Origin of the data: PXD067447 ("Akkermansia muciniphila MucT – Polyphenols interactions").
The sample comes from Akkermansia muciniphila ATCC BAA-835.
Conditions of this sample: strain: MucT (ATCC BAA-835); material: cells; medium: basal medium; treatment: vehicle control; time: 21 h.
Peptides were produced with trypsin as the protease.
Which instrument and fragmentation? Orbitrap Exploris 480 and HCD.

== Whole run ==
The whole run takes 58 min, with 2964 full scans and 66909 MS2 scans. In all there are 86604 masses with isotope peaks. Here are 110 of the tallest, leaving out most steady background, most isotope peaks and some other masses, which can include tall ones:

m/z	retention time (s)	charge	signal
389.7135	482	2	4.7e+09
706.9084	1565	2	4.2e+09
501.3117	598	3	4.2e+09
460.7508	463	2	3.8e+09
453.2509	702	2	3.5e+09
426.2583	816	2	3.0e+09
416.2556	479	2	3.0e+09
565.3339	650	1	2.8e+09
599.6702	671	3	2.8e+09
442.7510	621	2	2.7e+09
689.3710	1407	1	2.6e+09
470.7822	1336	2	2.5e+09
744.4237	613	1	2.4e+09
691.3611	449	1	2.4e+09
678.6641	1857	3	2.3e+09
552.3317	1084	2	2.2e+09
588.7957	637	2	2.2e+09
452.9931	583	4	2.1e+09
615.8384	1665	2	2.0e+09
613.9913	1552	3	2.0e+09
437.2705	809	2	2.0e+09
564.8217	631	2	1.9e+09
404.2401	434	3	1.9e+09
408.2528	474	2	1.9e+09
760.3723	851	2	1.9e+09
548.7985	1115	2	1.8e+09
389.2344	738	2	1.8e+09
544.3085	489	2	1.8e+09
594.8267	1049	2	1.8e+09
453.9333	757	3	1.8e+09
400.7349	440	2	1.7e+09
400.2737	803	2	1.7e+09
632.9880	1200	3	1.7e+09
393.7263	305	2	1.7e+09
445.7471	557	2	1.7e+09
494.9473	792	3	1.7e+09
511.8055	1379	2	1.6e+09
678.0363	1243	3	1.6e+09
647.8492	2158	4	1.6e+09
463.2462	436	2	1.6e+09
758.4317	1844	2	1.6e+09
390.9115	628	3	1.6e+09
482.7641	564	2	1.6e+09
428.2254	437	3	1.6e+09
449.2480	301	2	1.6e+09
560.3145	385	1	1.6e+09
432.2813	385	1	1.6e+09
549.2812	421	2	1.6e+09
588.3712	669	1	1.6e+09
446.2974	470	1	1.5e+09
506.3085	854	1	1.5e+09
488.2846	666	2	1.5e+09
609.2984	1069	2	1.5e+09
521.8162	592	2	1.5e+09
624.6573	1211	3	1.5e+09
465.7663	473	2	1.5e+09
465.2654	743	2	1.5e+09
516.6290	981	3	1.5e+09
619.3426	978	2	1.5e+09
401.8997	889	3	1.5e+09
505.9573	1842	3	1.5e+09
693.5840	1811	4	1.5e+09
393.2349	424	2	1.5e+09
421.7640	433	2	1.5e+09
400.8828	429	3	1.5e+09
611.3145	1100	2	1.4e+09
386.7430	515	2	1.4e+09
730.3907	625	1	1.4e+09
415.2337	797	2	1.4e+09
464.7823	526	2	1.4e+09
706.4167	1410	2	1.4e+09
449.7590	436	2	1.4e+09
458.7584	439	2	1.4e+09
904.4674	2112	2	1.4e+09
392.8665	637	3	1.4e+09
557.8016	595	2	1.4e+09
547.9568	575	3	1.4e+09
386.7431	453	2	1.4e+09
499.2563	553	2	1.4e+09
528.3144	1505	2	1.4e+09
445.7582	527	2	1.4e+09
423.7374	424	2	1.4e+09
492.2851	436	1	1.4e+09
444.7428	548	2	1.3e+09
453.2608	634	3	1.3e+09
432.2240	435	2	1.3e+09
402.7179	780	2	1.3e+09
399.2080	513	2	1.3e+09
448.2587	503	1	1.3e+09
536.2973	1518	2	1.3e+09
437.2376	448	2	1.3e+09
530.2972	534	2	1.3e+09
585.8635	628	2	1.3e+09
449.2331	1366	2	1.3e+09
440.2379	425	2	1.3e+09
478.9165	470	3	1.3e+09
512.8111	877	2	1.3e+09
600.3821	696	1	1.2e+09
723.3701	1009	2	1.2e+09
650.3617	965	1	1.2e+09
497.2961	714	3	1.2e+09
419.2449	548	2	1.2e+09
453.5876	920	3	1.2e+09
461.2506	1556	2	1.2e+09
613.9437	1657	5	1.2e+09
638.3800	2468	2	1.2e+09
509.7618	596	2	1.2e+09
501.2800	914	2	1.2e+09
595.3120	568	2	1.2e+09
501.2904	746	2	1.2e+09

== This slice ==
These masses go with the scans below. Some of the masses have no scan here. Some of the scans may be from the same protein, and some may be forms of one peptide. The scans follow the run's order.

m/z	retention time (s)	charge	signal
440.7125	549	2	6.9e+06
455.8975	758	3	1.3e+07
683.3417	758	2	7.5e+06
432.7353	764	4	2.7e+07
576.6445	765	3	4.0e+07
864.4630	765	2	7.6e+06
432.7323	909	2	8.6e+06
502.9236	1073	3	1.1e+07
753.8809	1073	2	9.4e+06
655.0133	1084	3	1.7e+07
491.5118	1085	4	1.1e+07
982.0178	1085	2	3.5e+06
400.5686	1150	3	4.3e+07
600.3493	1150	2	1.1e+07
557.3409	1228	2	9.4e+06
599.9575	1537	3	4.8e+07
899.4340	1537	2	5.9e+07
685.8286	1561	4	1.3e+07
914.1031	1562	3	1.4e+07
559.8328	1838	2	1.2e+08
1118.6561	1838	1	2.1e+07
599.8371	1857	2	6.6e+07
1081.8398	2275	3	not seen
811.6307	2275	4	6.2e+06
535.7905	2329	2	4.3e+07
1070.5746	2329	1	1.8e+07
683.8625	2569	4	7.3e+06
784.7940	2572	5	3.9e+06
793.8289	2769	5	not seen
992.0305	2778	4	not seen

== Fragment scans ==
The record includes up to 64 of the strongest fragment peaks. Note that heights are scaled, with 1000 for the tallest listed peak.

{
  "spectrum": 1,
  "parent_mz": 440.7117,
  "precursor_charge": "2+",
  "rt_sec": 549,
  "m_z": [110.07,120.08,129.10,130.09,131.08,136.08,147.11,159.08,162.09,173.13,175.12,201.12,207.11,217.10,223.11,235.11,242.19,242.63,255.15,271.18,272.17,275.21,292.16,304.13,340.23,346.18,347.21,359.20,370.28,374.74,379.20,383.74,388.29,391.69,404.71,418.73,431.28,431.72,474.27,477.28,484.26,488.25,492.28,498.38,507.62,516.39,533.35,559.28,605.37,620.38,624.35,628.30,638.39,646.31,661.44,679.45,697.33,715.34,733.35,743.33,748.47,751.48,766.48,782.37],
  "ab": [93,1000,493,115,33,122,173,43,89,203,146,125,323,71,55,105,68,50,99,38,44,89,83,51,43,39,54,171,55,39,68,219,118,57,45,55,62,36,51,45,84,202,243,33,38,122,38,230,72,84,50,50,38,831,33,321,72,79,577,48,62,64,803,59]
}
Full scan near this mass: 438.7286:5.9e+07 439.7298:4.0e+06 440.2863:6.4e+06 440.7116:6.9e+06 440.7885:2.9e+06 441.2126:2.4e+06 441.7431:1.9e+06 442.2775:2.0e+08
Explained peaks: 175.12 = y1; 272.17 = y2; 359.20 = y3; 488.25 = y4; 559.28 = y5; 646.31 = y6; 733.35 = y7; 235.11 = b2; 255.15 = y2-NH3; 628.30 = y6-H2O; 715.34 = y7-H2O; 217.10 = b2-H2O; 304.13 = b3-H2O; 207.11 = a2; 131.08 = int SA-CO; 159.08 = int SA; 120.08 = imm F
Potential peptides:
- FSSAESPR | 0.99
Protein: Transcription antitermination protein NusB (nusB, B2UNF0)

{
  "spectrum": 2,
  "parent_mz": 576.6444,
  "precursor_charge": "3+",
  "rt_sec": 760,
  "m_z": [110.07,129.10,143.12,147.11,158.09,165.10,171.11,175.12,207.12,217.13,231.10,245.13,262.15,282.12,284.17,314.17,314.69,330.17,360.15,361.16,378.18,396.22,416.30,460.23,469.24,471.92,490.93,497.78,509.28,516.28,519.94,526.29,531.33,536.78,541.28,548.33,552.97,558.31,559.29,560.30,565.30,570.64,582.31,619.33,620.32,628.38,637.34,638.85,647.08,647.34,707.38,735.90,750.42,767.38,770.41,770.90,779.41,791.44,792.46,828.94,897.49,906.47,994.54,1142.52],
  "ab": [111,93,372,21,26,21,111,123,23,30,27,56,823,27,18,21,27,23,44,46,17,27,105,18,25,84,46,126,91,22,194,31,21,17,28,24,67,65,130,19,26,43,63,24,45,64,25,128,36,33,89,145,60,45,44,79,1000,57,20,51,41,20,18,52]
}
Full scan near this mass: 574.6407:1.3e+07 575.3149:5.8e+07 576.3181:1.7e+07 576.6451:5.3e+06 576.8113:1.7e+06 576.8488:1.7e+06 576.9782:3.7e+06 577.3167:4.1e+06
Explained peaks: 175.12 = y1; 416.30 = y3; 531.33 = y4; 628.38 = y5; 314.69 = y5++; 791.44 = y6; 396.22 = y6++; 906.47 = y7; 582.31 = y9++; 638.85 = y10++; 707.38 = y11++; 735.90 = y12++; 490.93 = y12+++; 779.41 = y13++; 519.94 = y13+++; 828.94 = y14++; 552.97 = y14+++; 171.11 = b2; 469.24 = b9++; 158.09 = y1-NH3; 770.41 = y13-H2O++; 770.90 = y13-NH3++; 143.12 = a2; 570.64 = parent-H2O+++; 282.12 = int SGH; 110.07 = imm H
Potential peptides:
- AVSGHLTRDYPDKLR | 0.99
Protein: Transcription antitermination protein NusB (nusB, B2UNF0)

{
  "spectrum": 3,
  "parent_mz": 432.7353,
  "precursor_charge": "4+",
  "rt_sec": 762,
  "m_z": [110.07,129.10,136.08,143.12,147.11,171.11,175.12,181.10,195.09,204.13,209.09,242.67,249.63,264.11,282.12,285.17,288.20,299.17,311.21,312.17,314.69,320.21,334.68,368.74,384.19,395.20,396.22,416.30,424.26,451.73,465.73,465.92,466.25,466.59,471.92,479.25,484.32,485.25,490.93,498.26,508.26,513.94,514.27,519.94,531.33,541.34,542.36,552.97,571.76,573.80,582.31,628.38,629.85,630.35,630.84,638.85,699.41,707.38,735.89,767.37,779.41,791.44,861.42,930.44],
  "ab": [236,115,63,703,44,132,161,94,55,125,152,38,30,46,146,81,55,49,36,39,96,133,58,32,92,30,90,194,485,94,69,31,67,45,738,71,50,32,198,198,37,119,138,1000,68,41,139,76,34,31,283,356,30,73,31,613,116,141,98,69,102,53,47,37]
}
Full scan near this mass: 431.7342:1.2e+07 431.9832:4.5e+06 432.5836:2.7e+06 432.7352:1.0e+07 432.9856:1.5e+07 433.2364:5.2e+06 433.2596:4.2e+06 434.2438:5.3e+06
The same neutral mass as scan 2, at another charge and at about the same time. Shared peaks include scan 2's y9++, y10++, y11++, y12++, y12+++, y13++, y13+++ and y14+++.
Explained peaks: 175.12 = y1; 288.20 = y2; 416.30 = y3; 531.33 = y4; 628.38 = y5; 314.69 = y5++; 791.44 = y6; 396.22 = y6++; 582.31 = y9++; 638.85 = y10++; 707.38 = y11++; 471.92 = y11+++; 735.89 = y12++; 490.93 = y12+++; 779.41 = y13++; 519.94 = y13+++; 552.97 = y14+++; 171.11 = b2; 573.80 = y9-NH3++; 629.85 = y10-H2O++; 143.12 = a2; 195.09 = int GH; 264.11 = int SGH-H2O; 282.12 = int SGH; 395.20 = int SGHL; 110.07 = imm H; 136.08 = imm Y
Potential peptides:
- AVSGHLTRDYPDKLR | 0.99
Protein: Transcription antitermination protein NusB (nusB, B2UNF0)

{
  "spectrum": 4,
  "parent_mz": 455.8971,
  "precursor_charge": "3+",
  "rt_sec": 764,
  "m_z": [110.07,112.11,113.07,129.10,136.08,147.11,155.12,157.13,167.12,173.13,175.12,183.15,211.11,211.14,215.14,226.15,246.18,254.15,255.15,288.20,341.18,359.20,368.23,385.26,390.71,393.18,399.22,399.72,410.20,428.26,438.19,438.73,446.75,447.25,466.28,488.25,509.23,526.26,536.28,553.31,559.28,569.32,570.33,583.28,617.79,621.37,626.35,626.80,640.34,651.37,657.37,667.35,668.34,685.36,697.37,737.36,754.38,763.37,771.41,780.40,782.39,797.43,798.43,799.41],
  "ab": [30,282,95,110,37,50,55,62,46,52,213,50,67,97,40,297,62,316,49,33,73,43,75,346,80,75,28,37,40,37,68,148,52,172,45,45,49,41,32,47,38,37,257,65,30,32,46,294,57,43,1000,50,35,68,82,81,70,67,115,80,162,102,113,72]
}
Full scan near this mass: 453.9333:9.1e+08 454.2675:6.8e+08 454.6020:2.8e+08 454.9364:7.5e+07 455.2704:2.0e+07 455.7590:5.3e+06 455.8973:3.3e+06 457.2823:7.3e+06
Compared with scan 1, this peptide measures about 485.26 Da heavier. The peaks in common include scan 1's y1, y3, y4 and y5.
Explained peaks: 175.12 = y1; 359.20 = y3; 488.25 = y4; 559.28 = y5; 583.28 = y10++; 626.80 = y11++; 617.79 = y11-H2O++; 173.13 = a2
Potential peptides:
- LSERFSSAESPR | 0.90
Protein: Transcription antitermination protein NusB (nusB, B2UNF0)

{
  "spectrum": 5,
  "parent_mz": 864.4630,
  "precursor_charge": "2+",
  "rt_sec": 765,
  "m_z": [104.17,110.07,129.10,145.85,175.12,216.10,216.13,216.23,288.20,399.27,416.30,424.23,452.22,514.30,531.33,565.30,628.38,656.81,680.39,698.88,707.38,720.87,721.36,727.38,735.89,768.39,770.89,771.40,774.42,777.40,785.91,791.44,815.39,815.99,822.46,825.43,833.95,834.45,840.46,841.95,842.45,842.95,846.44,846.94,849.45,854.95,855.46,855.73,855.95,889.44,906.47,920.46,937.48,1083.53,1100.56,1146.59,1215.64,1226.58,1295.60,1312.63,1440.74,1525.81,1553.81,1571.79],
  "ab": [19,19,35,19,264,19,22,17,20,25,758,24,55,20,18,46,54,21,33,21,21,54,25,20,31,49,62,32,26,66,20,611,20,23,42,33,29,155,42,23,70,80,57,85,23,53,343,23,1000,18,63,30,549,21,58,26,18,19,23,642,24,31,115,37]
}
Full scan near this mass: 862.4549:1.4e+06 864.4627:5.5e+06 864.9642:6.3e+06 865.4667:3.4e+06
Same neutral mass as scan 2, in a different charge state and at about the same time. The peaks in common include that scan's y1, y3, y4, y5, y6, y7, y11++ and y12++.
Explained peaks: 175.12 = y1; 288.20 = y2; 416.30 = y3; 531.33 = y4; 628.38 = y5; 791.44 = y6; 906.47 = y7; 707.38 = y11++; 735.89 = y12++; 452.22 = b5; 565.30 = b6; 822.46 = b8; 937.48 = b9; 1100.56 = b10; 1312.63 = b12; 656.81 = b12++; 1440.74 = b13; 720.87 = b13++; 1553.81 = b14; 777.40 = b14++; 399.27 = y3-NH3; 514.30 = y4-NH3; 774.42 = y6-NH3; 889.44 = y7-NH3; 1146.59 = y9-NH3; 698.88 = y11-NH3++; 727.38 = y12-NH3++; 770.89 = y13-NH3++; 920.46 = b9-NH3; 1083.53 = b10-NH3; 1295.60 = b12-NH3; 768.39 = b14-H2O++; 424.23 = a5; 1525.81 = a14; 855.46 = parent-H2O++; 855.95 = parent-NH3++; 110.07 = imm H
Potential peptides:
- AVSGHLTRDYPDKLR | 0.99
Protein: Transcription antitermination protein NusB (nusB, B2UNF0)

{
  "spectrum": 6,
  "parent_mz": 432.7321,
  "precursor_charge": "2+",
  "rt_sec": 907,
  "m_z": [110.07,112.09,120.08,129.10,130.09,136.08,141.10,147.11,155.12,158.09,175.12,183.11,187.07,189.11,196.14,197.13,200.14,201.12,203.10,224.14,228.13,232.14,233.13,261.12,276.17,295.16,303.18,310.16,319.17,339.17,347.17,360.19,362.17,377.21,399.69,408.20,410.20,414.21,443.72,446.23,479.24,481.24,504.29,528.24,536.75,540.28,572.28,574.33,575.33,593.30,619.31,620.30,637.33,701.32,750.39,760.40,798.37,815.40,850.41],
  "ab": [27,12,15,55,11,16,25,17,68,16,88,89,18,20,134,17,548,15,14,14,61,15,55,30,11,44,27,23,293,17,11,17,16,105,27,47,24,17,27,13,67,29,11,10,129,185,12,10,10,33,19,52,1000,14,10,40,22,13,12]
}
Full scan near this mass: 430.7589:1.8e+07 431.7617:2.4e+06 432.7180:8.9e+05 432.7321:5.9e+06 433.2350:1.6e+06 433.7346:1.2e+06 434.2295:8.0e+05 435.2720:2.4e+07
Explained peaks: 175.12 = y1; 276.17 = y2; 377.21 = y3; 540.28 = y4; 637.33 = y5; 319.17 = y5++; 228.13 = b2; 158.09 = y1-NH3; 360.19 = y3-NH3; 619.31 = y5-H2O; 620.30 = y5-NH3; 310.16 = y5-H2O++; 200.14 = a2; 203.10 = int TT; 233.13 = int PY-CO; 261.12 = int PY; 362.17 = int PYT; 112.09 = imm R-NH3; 136.08 = imm Y
Potential peptides:
- NLPYTTR | 0.99
Protein: Methyltransferase type 11 (Amuc_1742, B2UMK4)

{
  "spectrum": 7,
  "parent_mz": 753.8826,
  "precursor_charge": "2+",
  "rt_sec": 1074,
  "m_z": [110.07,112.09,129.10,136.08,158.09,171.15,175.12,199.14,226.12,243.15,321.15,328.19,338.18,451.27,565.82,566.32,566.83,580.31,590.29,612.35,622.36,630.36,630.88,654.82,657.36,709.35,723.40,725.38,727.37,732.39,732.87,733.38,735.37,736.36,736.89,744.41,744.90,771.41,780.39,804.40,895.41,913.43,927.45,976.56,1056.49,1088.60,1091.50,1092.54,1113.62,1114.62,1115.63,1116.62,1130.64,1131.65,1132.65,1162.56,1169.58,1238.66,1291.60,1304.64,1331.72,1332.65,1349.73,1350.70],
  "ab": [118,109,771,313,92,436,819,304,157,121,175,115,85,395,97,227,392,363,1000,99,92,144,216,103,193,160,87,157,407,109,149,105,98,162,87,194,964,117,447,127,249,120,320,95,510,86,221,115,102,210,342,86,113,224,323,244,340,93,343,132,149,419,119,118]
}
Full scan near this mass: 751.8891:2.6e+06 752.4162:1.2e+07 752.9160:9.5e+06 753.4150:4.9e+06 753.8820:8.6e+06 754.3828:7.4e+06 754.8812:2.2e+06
Explained peaks: 175.12 = y1; 338.18 = y2; 451.27 = y3; 580.31 = y4; 709.35 = y5; 780.39 = y6; 895.41 = y7; 590.29 = y10++; 654.82 = y11++; 199.14 = b2; 328.19 = b3; 612.35 = b6; 727.37 = b7; 927.45 = b9; 1056.49 = b10; 1169.58 = b11; 1332.65 = b12; 158.09 = y1-NH3; 321.15 = y2-NH3; 1091.50 = y9-NH3; 1162.56 = y10-NH3; 1291.60 = y11-NH3; 171.15 = a2; 1304.64 = a12; 112.09 = imm R-NH3; 136.08 = imm Y
Potential peptides:
- VVEAGRDAEELYR | 0.99
Protein: Transcription antitermination protein NusB (nusB, B2UNF0)

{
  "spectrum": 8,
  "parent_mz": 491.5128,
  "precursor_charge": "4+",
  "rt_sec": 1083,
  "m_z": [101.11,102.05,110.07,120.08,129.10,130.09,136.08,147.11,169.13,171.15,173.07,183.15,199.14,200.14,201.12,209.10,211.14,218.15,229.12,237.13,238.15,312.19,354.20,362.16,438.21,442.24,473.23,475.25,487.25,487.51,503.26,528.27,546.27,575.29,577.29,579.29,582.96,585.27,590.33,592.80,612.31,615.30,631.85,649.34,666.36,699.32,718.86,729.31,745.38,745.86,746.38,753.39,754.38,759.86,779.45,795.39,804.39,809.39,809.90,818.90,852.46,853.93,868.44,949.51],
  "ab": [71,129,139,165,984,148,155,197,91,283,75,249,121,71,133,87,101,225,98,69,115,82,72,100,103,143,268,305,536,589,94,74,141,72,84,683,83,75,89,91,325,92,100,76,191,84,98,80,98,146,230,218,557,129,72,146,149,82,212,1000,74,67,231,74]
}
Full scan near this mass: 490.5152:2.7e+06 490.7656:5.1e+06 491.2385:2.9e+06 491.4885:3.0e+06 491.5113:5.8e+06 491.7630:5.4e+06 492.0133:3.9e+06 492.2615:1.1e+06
Explained peaks: 147.11 = y1; 218.15 = y2; 666.36 = y5; 779.45 = y6; 718.86 = y12++; 754.38 = y13++; 503.26 = y13+++; 818.90 = y14++; 546.27 = y14+++; 868.44 = y15++; 579.29 = y15+++; 612.31 = y16+++; 528.27 = b10++; 592.80 = b11++; 649.34 = b12++; 129.10 = y1-H2O; 130.09 = y1-NH3; 200.14 = y2-H2O; 201.12 = y2-NH3; 745.38 = y13-H2O++; 745.86 = y13-NH3++; 809.90 = y14-H2O++; 211.14 = b2-NH3; 101.11 = a1; 487.25 = parent-NH3++++; 171.15 = int VV-CO; 199.14 = int VV; 229.12 = int VE; 102.05 = imm E; 136.08 = imm Y; 487.51 = parent-NH3++++ iso1
Potential peptides:
- KVVEAGRDAEELYREAK | 0.99
Protein: Transcription antitermination protein NusB (nusB, B2UNF0)
Probably mixed in: AHGATFNNPCPVYDAKTR/4 at m/z 491.24, with 209.10 = b2; 438.21 = b5; 590.33 = y5; 699.32 = b7; 753.39 = y6; 852.46 = y7; 949.51 = y8

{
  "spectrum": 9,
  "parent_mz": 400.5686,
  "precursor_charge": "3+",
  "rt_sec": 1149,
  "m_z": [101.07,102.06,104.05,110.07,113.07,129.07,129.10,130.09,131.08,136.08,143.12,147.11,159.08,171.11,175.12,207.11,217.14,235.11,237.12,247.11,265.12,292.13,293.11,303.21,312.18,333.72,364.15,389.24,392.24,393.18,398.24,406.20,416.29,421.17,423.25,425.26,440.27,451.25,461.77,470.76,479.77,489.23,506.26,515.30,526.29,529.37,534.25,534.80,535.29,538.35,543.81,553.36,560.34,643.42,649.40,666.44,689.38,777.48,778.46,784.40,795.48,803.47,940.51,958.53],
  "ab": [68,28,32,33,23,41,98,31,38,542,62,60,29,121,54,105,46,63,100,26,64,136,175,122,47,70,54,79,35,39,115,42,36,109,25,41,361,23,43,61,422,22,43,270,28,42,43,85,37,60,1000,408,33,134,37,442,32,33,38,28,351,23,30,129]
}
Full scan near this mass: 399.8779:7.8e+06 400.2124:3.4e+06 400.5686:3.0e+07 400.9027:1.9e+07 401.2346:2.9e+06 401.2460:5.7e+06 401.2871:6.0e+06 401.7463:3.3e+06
Explained peaks: 147.11 = y1; 303.21 = y2; 440.27 = y3; 553.36 = y4; 666.44 = y5; 333.72 = y5++; 795.48 = y6; 398.24 = y6++; 479.77 = y7++; 515.30 = y8++; 543.81 = y9++; 171.11 = b2; 534.25 = b5; 129.10 = y1-H2O; 130.09 = y1-NH3; 423.25 = y3-NH3; 777.48 = y6-H2O; 778.46 = y6-NH3; 389.24 = y6-H2O++; 534.80 = y9-H2O++; 535.29 = y9-NH3++; 143.12 = a2; 506.26 = a5; 101.07 = int GA-CO; 129.07 = int GA; 207.11 = int AY-CO; 235.11 = int AY; 265.12 = int YE-CO; 292.13 = int GAY; 293.11 = int YE; 364.15 = int AYE; 406.20 = int YEL; 421.17 = int GAYE; 102.06 = imm E; 110.07 = imm H; 136.08 = imm Y
Potential peptides:
- LGAYELLHRK | 0.99
Protein: Transcription antitermination protein NusB (nusB, B2UNF0)

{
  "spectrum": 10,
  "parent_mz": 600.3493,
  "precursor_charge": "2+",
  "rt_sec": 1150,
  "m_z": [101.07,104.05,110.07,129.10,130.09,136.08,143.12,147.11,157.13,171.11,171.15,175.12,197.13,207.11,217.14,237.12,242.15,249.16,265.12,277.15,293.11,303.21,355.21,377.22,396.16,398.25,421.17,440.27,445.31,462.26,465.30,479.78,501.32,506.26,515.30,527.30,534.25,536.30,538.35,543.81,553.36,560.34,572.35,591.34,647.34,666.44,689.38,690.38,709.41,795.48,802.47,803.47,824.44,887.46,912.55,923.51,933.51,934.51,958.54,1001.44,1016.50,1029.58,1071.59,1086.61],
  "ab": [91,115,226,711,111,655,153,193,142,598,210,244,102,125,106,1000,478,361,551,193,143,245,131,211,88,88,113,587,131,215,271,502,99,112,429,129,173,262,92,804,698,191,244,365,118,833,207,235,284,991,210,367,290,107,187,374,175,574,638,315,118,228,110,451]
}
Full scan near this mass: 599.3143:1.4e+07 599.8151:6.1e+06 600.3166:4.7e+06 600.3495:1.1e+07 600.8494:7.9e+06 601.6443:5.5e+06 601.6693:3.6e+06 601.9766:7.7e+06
Same neutral mass as scan 9, in a different charge state and at about the same time. Recurring here: scan 9's y3, y4, y5, y6, y6++, y7++, y8++ and y9++.
Explained peaks: 147.11 = y1; 303.21 = y2; 440.27 = y3; 553.36 = y4; 666.44 = y5; 795.48 = y6; 398.25 = y6++; 958.54 = y7; 479.78 = y7++; 1029.58 = y8; 515.30 = y8++; 1086.61 = y9; 543.81 = y9++; 171.11 = b2; 242.15 = b3; 534.25 = b5; 647.34 = b6; 527.30 = b9++; 129.10 = y1-H2O; 130.09 = y1-NH3; 143.12 = a2; 506.26 = a5; 591.34 = parent-H2O++; 265.12 = int YE-CO; 293.11 = int YE; 421.17 = int GAYE; 110.07 = imm H; 136.08 = imm Y
Potential peptides:
- LGAYELLHRK | 0.99
Protein: Transcription antitermination protein NusB (nusB, B2UNF0)

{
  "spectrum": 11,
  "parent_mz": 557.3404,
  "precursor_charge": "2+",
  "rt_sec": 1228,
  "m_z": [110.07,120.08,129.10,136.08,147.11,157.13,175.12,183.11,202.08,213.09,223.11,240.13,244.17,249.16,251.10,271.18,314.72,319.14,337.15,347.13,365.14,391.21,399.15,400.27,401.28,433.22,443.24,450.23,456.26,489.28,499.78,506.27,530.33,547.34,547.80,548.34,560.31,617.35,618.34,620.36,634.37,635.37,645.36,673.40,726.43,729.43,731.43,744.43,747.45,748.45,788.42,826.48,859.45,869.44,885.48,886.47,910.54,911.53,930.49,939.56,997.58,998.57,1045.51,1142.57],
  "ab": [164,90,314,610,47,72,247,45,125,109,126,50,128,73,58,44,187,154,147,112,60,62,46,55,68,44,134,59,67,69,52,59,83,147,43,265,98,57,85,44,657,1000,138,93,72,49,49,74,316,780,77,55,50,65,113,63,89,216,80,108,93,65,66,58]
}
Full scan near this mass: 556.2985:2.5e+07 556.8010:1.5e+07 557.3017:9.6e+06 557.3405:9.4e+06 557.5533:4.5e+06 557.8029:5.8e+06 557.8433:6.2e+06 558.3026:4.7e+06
Explained peaks: 175.12 = y1; 401.28 = y3; 314.72 = y5++; 826.48 = b8; 939.56 = b9; 271.18 = y2-NH3; 726.43 = y6-NH3; 910.54 = y8-NH3; 997.58 = y9-NH3; 240.13 = b3-H2O; 548.34 = parent-H2O++
Potential peptides:
- VSAIDRAILR | 0.90
Protein: Transcription antitermination protein NusB (nusB, B2UNF0)
Probably mixed in: GGSYLSFRPK/2 at m/z 556.30, with 147.11 = y1; 202.08 = b3; 244.17 = y2; 365.14 = b4; 400.27 = y3; 547.34 = y4; 634.37 = y5; 747.45 = y6

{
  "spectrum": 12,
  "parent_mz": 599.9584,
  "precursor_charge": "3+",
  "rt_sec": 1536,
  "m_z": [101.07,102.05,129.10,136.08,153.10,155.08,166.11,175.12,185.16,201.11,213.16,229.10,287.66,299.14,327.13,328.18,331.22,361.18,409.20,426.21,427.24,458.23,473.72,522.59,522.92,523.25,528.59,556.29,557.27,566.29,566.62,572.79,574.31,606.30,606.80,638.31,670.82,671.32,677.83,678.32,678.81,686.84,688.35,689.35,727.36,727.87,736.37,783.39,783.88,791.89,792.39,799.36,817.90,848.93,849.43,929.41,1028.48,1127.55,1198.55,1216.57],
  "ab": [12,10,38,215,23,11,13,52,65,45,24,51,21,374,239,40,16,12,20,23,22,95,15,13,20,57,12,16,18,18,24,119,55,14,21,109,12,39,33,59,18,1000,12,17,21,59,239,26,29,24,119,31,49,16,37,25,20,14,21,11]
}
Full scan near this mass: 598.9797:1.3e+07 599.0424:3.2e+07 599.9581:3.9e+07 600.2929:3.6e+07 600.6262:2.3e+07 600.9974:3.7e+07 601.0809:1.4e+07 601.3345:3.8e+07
Explained peaks: 175.12 = y1; 361.18 = y3; 574.31 = y5; 287.66 = y5++; 409.20 = y7++; 473.72 = y8++; 572.79 = y10++; 638.31 = y11++; 686.84 = y12++; 458.23 = y12+++; 736.37 = y13++; 817.90 = y14++; 327.13 = b2; 523.25 = b4; 557.27 = y5-NH3; 671.32 = y6-H2O; 929.41 = y8-NH3; 1028.48 = y9-NH3; 1127.55 = y10-NH3; 677.83 = y12-H2O++; 678.32 = y12-NH3++; 727.36 = y13-H2O++; 299.14 = a2; 201.11 = int PM-CO; 229.10 = int PM; 427.24 = int VPMV; 101.07 = imm Q; 102.05 = imm E; 136.08 = imm Y
Potential peptides:
- YYVPMVVEQDGRGER | 0.99
Protein: ATP-dependent Clp protease proteolytic subunit (clpP, B2UQZ2)

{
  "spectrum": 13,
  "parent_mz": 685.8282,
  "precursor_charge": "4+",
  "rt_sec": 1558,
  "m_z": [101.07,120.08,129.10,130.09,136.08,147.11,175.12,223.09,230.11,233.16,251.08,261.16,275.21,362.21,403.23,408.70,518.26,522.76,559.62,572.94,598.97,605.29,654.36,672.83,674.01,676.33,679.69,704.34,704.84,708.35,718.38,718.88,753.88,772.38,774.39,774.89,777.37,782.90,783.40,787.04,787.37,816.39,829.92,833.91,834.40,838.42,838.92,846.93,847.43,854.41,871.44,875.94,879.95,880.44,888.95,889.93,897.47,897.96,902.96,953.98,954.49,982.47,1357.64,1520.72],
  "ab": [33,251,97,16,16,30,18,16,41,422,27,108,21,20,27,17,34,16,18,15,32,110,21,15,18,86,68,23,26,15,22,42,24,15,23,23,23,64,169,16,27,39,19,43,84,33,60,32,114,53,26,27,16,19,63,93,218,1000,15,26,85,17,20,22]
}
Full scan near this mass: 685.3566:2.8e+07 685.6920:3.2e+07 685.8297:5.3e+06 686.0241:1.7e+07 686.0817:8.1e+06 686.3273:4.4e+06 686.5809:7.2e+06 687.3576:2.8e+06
Explained peaks: 175.12 = y1; 403.23 = y3; 518.26 = y4; 605.29 = y5; 676.33 = y6; 777.37 = y7; 834.40 = y8; 251.08 = b2; 704.34 = b12++; 753.88 = b13++; 854.41 = b16++; 889.93 = b17++; 982.47 = b19++; 816.39 = y8-H2O; 408.70 = y8-H2O++; 223.09 = a2; 230.11 = int GTA; 101.07 = imm Q; 120.08 = imm F; 704.84 = b12++ iso1
Potential peptides:
- FCLPNSHVMIHQVSGGAQGTASDVER | 0.90
Protein: ATP-dependent Clp protease proteolytic subunit (clpP, B2UQZ2)

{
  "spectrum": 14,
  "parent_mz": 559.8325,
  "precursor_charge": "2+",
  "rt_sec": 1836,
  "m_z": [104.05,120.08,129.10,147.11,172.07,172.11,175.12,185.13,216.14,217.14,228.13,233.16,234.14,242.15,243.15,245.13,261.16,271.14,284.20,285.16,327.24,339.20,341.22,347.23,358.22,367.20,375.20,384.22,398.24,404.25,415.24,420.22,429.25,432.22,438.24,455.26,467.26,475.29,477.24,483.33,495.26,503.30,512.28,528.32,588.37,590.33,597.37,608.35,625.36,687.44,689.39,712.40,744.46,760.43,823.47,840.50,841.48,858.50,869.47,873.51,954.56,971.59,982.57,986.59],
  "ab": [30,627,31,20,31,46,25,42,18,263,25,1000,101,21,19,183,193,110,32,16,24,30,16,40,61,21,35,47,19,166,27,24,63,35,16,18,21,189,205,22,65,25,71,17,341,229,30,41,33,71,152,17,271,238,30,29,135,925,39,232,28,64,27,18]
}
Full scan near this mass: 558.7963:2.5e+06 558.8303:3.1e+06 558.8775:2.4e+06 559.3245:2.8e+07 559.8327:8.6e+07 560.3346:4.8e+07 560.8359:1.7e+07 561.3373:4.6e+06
Explained peaks: 147.11 = y1; 234.14 = y2; 347.23 = y3; 404.25 = y4; 475.29 = y5; 588.37 = y6; 687.44 = y7; 744.46 = y8; 858.50 = y9; 971.59 = y10; 261.16 = b2; 375.20 = b3; 432.22 = b4; 129.10 = y1-H2O; 216.14 = y2-H2O; 840.50 = y9-H2O; 841.48 = y9-NH3; 243.15 = b2-H2O; 233.16 = a2; 172.07 = int NG; 185.13 = int LA; 228.13 = int IN; 242.15 = int LAG; 271.14 = int NGV; 284.20 = int VLA; 285.16 = int ING; 341.22 = int GVLA; 384.22 = int INGV; 120.08 = imm F
Potential peptides:
- FINGVLAGISK | 0.99
Protein: Transcription antitermination protein NusB (nusB, B2UNF0)

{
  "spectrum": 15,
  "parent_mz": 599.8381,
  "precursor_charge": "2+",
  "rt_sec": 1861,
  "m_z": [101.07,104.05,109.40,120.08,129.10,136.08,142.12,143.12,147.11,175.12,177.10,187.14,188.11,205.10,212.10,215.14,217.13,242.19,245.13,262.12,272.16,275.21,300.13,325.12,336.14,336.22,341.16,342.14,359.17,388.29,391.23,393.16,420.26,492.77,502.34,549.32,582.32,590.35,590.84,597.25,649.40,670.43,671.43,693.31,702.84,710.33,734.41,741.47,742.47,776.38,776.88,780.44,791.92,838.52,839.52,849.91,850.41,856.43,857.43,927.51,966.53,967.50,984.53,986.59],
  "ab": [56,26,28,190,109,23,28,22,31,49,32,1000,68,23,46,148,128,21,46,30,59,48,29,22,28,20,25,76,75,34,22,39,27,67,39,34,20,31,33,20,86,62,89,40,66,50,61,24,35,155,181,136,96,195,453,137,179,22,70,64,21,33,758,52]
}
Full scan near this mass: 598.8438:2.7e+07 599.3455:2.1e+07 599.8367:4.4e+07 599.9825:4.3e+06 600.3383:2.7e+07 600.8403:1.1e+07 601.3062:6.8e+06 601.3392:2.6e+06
Explained peaks: 147.11 = y1; 275.21 = y2; 388.29 = y3; 502.34 = y4; 649.40 = y5; 780.44 = y6; 927.51 = y7; 984.53 = y8; 492.77 = y8++; 549.32 = y9++; 215.14 = b2; 272.16 = b3; 129.10 = y1-H2O; 967.50 = y8-NH3; 187.14 = a2; 177.10 = int GF-CO; 205.10 = int GF; 242.19 = int LK; 262.12 = int FN; 336.14 = int GFM; 393.16 = int MFN; 104.05 = imm M; 120.08 = imm F
Potential peptides:
- TIGFMFNLKK | 0.99
Protein: ATP-dependent Clp protease proteolytic subunit (clpP, B2UQZ2)
Probably mixed in: NPFPAPVLSVR/2 at m/z 598.84, with 175.12 = y1; 212.10 = b2; 359.17 = b3; 670.43 = y6; 741.47 = y7; 838.52 = y8

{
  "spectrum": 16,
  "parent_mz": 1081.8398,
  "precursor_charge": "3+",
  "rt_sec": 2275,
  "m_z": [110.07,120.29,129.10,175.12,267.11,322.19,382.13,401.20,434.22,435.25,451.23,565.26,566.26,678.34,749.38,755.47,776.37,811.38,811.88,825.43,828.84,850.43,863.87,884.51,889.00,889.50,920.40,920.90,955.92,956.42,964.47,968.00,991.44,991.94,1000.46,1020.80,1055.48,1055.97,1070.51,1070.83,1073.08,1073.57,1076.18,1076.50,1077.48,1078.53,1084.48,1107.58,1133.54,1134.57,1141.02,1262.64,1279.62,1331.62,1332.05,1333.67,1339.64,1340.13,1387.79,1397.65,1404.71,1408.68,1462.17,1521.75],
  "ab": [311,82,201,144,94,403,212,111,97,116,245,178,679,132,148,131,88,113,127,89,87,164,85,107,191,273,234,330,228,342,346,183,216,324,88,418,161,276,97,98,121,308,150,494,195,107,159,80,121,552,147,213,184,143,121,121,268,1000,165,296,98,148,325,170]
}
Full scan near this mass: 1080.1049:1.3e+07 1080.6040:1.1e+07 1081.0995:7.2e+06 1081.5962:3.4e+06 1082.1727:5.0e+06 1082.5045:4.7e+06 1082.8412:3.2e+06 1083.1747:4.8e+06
Explained peaks: 175.12 = y1; 434.22 = y3; 565.26 = y4; 678.34 = y5; 749.38 = y6; 850.43 = y7; 964.47 = y8; 1134.57 = y10; 1262.64 = y11; 1333.67 = y12; 1404.71 = y13; 811.88 = y15++; 1339.64 = y26++; 322.19 = b3; 451.23 = b4; 566.26 = b5; 811.38 = b16++; 920.40 = b18++; 955.92 = b19++; 991.44 = b20++; 1055.48 = b21++; 1340.13 = b27++; 1331.62 = b27-NH3++; 267.11 = int HE; 382.13 = int HED; 110.07 = imm H; 920.90 = b18++ iso1; 956.42 = b19++ iso1; 991.94 = b20++ iso1
Potential peptides:
- ALHEDPSNDRGSLSAACDAAQGLNTALMQMR | 0.99
Protein: Transcription antitermination protein NusB (nusB, B2UNF0)

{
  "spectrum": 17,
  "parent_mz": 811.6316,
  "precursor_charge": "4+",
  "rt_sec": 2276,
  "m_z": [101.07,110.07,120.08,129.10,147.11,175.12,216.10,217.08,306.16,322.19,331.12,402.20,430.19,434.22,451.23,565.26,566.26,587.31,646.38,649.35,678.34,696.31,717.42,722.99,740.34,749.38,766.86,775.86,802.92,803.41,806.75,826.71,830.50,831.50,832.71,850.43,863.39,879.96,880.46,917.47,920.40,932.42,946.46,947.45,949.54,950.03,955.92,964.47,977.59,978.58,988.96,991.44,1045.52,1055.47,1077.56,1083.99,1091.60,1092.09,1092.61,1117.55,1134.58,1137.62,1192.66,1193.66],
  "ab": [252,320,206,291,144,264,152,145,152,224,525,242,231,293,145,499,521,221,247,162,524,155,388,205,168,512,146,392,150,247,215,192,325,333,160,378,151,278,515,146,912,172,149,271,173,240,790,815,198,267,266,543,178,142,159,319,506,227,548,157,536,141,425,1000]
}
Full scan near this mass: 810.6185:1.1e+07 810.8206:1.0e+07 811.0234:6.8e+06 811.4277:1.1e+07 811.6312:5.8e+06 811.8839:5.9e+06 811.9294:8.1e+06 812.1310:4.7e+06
Same neutral mass as scan 16, at another charge and at about the same time. Shared peaks include that scan's y1, y3, y4, y5, y6, y7, y8 and y10.
Explained peaks: 175.12 = y1; 306.16 = y2; 434.22 = y3; 565.26 = y4; 678.34 = y5; 749.38 = y6; 850.43 = y7; 964.47 = y8; 1077.56 = y9; 1134.58 = y10; 322.19 = b3; 451.23 = b4; 566.26 = b5; 740.34 = b14++; 775.86 = b15++; 920.40 = b18++; 955.92 = b19++; 991.44 = b20++; 1055.47 = b21++; 1083.99 = b22++; 722.99 = b22+++; 946.46 = y8-H2O; 947.45 = y8-NH3; 1117.55 = y10-NH3; 766.86 = b15-H2O++; 216.10 = int NT; 101.07 = imm Q; 110.07 = imm H
Potential peptides:
- ALHEDPSNDRGSLSAACDAAQGLNTALMQMR | 0.99
Protein: Transcription antitermination protein NusB (nusB, B2UNF0)
Probably mixed in: TDNVTNFLASGIEIK/2 at m/z 811.42, with 147.11 = y1; 217.08 = b2; 331.12 = b3; 430.19 = b4; 646.38 = y6; 717.42 = y7; 830.50 = y8; 1192.66 = y11

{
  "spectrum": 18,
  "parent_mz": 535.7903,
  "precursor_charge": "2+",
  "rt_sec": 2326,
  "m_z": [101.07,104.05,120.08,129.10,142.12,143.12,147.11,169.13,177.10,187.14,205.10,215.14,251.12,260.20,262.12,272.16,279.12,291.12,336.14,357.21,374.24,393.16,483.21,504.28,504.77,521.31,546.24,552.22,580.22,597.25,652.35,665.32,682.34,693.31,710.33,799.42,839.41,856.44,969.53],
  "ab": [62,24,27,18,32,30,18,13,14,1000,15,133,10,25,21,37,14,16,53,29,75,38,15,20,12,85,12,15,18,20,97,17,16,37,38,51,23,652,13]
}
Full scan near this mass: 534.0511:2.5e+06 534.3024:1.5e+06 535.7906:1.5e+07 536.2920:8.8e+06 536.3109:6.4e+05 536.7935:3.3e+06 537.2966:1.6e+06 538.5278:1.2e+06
Relative to scan 15, the neutral mass is about 128.10 Da lighter. Recurring here: scan 15's b2, b3 and y1. Moved by the same mass: scan 15's y3 to 260.20 (y2 here), y4 to 374.24 (y3 here), y5 to 521.31 (y4 here), y6 to 652.35 (y5 here), y7 to 799.42 (y6 here).
Explained peaks: 147.11 = y1; 260.20 = y2; 374.24 = y3; 521.31 = y4; 652.35 = y5; 799.42 = y6; 856.44 = y7; 969.53 = y8; 215.14 = b2; 272.16 = b3; 129.10 = y1-H2O; 357.21 = y3-NH3; 504.28 = y4-NH3; 839.41 = y7-NH3; 187.14 = a2; 177.10 = int GF-CO; 205.10 = int GF; 251.12 = int FM-CO; 262.12 = int FN; 279.12 = int FM; 336.14 = int GFM; 393.16 = int MFN; 483.21 = int GFMF; 104.05 = imm M; 120.08 = imm F
Potential peptides:
- TIGFMFNLK | 0.99
Protein: ATP-dependent Clp protease proteolytic subunit (clpP, B2UQZ2)

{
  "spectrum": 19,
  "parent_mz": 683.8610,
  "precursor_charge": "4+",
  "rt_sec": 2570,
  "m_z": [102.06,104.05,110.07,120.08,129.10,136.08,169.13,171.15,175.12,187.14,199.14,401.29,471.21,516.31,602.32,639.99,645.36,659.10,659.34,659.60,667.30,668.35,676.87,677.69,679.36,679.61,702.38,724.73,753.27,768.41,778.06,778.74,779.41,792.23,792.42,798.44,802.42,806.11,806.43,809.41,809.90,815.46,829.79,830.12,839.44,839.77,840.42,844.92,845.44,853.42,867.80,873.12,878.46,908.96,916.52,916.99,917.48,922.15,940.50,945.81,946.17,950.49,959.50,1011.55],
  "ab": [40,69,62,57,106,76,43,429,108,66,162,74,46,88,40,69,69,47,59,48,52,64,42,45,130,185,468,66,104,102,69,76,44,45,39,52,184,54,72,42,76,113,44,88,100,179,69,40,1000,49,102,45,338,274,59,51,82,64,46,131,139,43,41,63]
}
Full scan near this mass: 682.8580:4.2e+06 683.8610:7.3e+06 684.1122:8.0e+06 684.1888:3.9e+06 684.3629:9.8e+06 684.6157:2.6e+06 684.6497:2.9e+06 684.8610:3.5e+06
Explained peaks: 175.12 = y1; 401.29 = y3; 516.31 = y4; 645.36 = y5; 702.38 = y6; 815.46 = y7; 916.52 = y8; 778.74 = y20+++; 802.42 = y21+++; 845.44 = y22+++; 878.46 = y23+++; 659.10 = y23++++; 199.14 = b2; 809.41 = b14++; 844.92 = b15++; 908.96 = b16++; 959.50 = b17++; 639.99 = b17+++; 677.69 = b18+++; 778.06 = b21+++; 798.44 = y7-NH3; 950.49 = b17-H2O++; 171.15 = a2; 679.36 = parent-H2O++++; 679.61 = parent-NH3++++; 102.06 = imm E; 136.08 = imm Y; 659.34 = y23++++ iso1; 659.60 = y23++++ iso2
Potential peptides:
- VVEAGRDAEELYREAKTLGEDILR | 0.99
Protein: Transcription antitermination protein NusB (nusB, B2UNF0)

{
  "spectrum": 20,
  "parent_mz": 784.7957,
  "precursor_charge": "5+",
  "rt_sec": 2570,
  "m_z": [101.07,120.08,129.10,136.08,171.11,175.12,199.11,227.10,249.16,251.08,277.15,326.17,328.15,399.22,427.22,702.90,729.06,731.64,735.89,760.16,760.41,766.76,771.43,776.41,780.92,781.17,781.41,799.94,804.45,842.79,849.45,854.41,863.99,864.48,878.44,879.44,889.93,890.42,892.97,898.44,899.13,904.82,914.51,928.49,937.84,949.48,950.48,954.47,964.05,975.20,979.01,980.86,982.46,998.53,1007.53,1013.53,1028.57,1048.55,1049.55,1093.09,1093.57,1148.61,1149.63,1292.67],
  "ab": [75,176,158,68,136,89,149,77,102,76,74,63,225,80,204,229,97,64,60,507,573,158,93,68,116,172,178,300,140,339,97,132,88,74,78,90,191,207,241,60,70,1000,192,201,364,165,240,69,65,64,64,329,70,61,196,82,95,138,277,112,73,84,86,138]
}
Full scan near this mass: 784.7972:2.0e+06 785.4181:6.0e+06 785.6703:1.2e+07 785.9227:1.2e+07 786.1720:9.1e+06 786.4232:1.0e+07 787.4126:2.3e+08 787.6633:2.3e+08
Relative to scan 13, the neutral mass is about 1179.66 Da heavier. The peaks in common include that scan's b2, b16++, b17++ and b19++.
Explained peaks: 849.45 = y14++; 892.97 = y15++; 928.49 = y16++; 979.01 = y17++; 1007.53 = y18++; 776.41 = y22+++; 251.08 = b2; 854.41 = b16++; 889.93 = b17++; 982.46 = b19++; 129.10 = y1-H2O; 998.53 = y18-H2O++; 101.07 = imm Q; 120.08 = imm F
Potential peptides:
- FCLPNSHVMIHQVSGGAQGTASDVERTIGFMFNLKK | 0.90
Protein: ATP-dependent Clp protease proteolytic subunit (clpP, B2UQZ2)

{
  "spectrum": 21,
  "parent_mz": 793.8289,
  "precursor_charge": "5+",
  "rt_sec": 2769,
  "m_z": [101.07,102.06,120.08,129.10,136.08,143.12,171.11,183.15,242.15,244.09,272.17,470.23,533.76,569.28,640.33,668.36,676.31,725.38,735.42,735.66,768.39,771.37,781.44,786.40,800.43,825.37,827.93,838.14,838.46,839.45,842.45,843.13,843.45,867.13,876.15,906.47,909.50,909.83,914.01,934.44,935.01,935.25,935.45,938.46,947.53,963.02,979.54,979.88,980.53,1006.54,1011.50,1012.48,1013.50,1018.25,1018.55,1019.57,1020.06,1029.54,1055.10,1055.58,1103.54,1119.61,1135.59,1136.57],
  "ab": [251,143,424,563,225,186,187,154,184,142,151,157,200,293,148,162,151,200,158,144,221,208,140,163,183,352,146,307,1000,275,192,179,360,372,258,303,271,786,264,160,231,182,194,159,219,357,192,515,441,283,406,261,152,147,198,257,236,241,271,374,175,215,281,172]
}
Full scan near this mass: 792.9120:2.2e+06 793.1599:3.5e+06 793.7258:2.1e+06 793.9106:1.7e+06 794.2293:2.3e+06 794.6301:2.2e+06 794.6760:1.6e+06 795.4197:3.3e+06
Explained peaks: 1006.54 = y9; 1135.59 = y10; 838.46 = y15++; 838.14 = y22+++; 909.50 = y24+++; 979.54 = y26+++; 786.40 = b7; 640.33 = b6-H2O; 768.39 = b7-H2O; 1011.50 = b9-H2O; 1012.48 = b9-NH3; 102.06 = a1; 101.07 = imm Q; 120.08 = imm F; 909.83 = y24+++ iso1; 979.88 = y26+++ iso1
Potential peptides:
- ETADKLQQDPLTLPVRDQLQDLLAKEGEFNASLLR | 0.60
- another sequence or form | 0.40
Protein: Transcription antitermination protein NusB (nusB, B2UNF0), if the peptide is right

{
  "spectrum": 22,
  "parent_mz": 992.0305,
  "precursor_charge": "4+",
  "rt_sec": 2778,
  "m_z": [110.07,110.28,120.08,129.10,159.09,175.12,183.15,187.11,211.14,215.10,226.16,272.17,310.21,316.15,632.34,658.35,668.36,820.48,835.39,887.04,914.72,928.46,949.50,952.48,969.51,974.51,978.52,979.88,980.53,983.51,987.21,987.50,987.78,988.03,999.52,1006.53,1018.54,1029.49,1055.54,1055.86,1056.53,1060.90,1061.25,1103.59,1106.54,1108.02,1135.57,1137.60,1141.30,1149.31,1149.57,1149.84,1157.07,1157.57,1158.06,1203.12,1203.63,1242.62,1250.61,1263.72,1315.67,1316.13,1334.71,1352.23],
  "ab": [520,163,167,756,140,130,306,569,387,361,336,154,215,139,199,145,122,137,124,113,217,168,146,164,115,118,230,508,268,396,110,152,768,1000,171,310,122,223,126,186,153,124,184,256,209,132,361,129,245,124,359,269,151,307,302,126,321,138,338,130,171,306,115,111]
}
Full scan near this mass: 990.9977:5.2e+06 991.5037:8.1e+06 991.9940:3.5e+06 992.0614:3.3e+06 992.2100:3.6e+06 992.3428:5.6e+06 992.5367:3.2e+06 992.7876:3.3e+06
Explained peaks: 175.12 = y1; 820.48 = y7; 949.50 = y8; 1006.53 = y9; 1135.57 = y10; 632.34 = y11++; 1334.71 = y12; 658.35 = b6; 1029.49 = b9; 1203.12 = b21++; 987.21 = b26+++; 952.48 = b17-NH3++; 987.78 = parent-NH3++++; 120.08 = imm F; 988.03 = parent-NH3++++ iso1; 1203.63 = b21++ iso1
Potential peptides:
- ETADKLQQDPLTLPVRDQLQDLLAKEGEFNASLLR | 0.90
Protein: Transcription antitermination protein NusB (nusB, B2UNF0)

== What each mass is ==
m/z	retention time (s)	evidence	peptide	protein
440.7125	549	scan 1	FSSAESPR	nusB
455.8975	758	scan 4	LSERFSSAESPR	nusB
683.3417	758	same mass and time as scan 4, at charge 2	LSERFSSAESPR	nusB
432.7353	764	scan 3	AVSGHLTRDYPDKLR	nusB
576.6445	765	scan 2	AVSGHLTRDYPDKLR	nusB
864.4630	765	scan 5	AVSGHLTRDYPDKLR	nusB
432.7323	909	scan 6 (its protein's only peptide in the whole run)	NLPYTTR	Methyltransferase type 11 (B2UMK4) (rests on one peptide)
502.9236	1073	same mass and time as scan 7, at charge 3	VVEAGRDAEELYR	nusB
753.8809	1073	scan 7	VVEAGRDAEELYR	nusB
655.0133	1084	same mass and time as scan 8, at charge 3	KVVEAGRDAEELYREAK	nusB
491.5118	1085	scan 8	KVVEAGRDAEELYREAK	nusB
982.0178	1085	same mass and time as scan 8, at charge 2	KVVEAGRDAEELYREAK	nusB
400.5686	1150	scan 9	LGAYELLHRK	nusB
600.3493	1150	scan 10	LGAYELLHRK	nusB
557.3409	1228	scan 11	VSAIDRAILR	nusB
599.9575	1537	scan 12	YYVPMVVEQDGRGER	clpP
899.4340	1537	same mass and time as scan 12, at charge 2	YYVPMVVEQDGRGER	clpP
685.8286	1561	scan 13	FCLPNSHVMIHQVSGGAQGTASDVER	clpP
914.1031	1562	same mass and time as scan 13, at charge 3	FCLPNSHVMIHQVSGGAQGTASDVER	clpP
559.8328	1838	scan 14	FINGVLAGISK	nusB
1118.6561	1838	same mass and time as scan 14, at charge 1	FINGVLAGISK	nusB
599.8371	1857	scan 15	TIGFMFNLKK	clpP
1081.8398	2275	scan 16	ALHEDPSNDRGSLSAACDAAQGLNTALMQMR	nusB
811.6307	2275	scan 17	ALHEDPSNDRGSLSAACDAAQGLNTALMQMR	nusB
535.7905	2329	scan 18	TIGFMFNLK	clpP
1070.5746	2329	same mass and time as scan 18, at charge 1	TIGFMFNLK	clpP
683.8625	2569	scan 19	VVEAGRDAEELYREAKTLGEDILR	nusB
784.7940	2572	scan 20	FCLPNSHVMIHQVSGGAQGTASDVERTIGFMFNLKK	clpP
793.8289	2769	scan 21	ETADKLQQDPLTLPVRDQLQDLLAKEGEFNASLLR (uncertain)	nusB, if the peptide is right
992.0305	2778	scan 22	ETADKLQQDPLTLPVRDQLQDLLAKEGEFNASLLR	nusB

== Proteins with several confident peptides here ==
- Scans 1, 2, 3, 4, 5, 7, 8, 9, 10, 11, 14, 16, 17, 19 and 22: 11 peptides of Transcription antitermination protein NusB (nusB, B2UNF0). These scans cover residues 48-62, 70-104, 108-138, 189-213, 234-253 and 267-289 of its 294 residues. Scan 21 may belong here too.
- Scans 12, 13, 15, 18 and 20: 5 peptides of ATP-dependent Clp protease proteolytic subunit (clpP, B2UQZ2). These scans cover residues 15-29 and 126-161 of its 218 residues.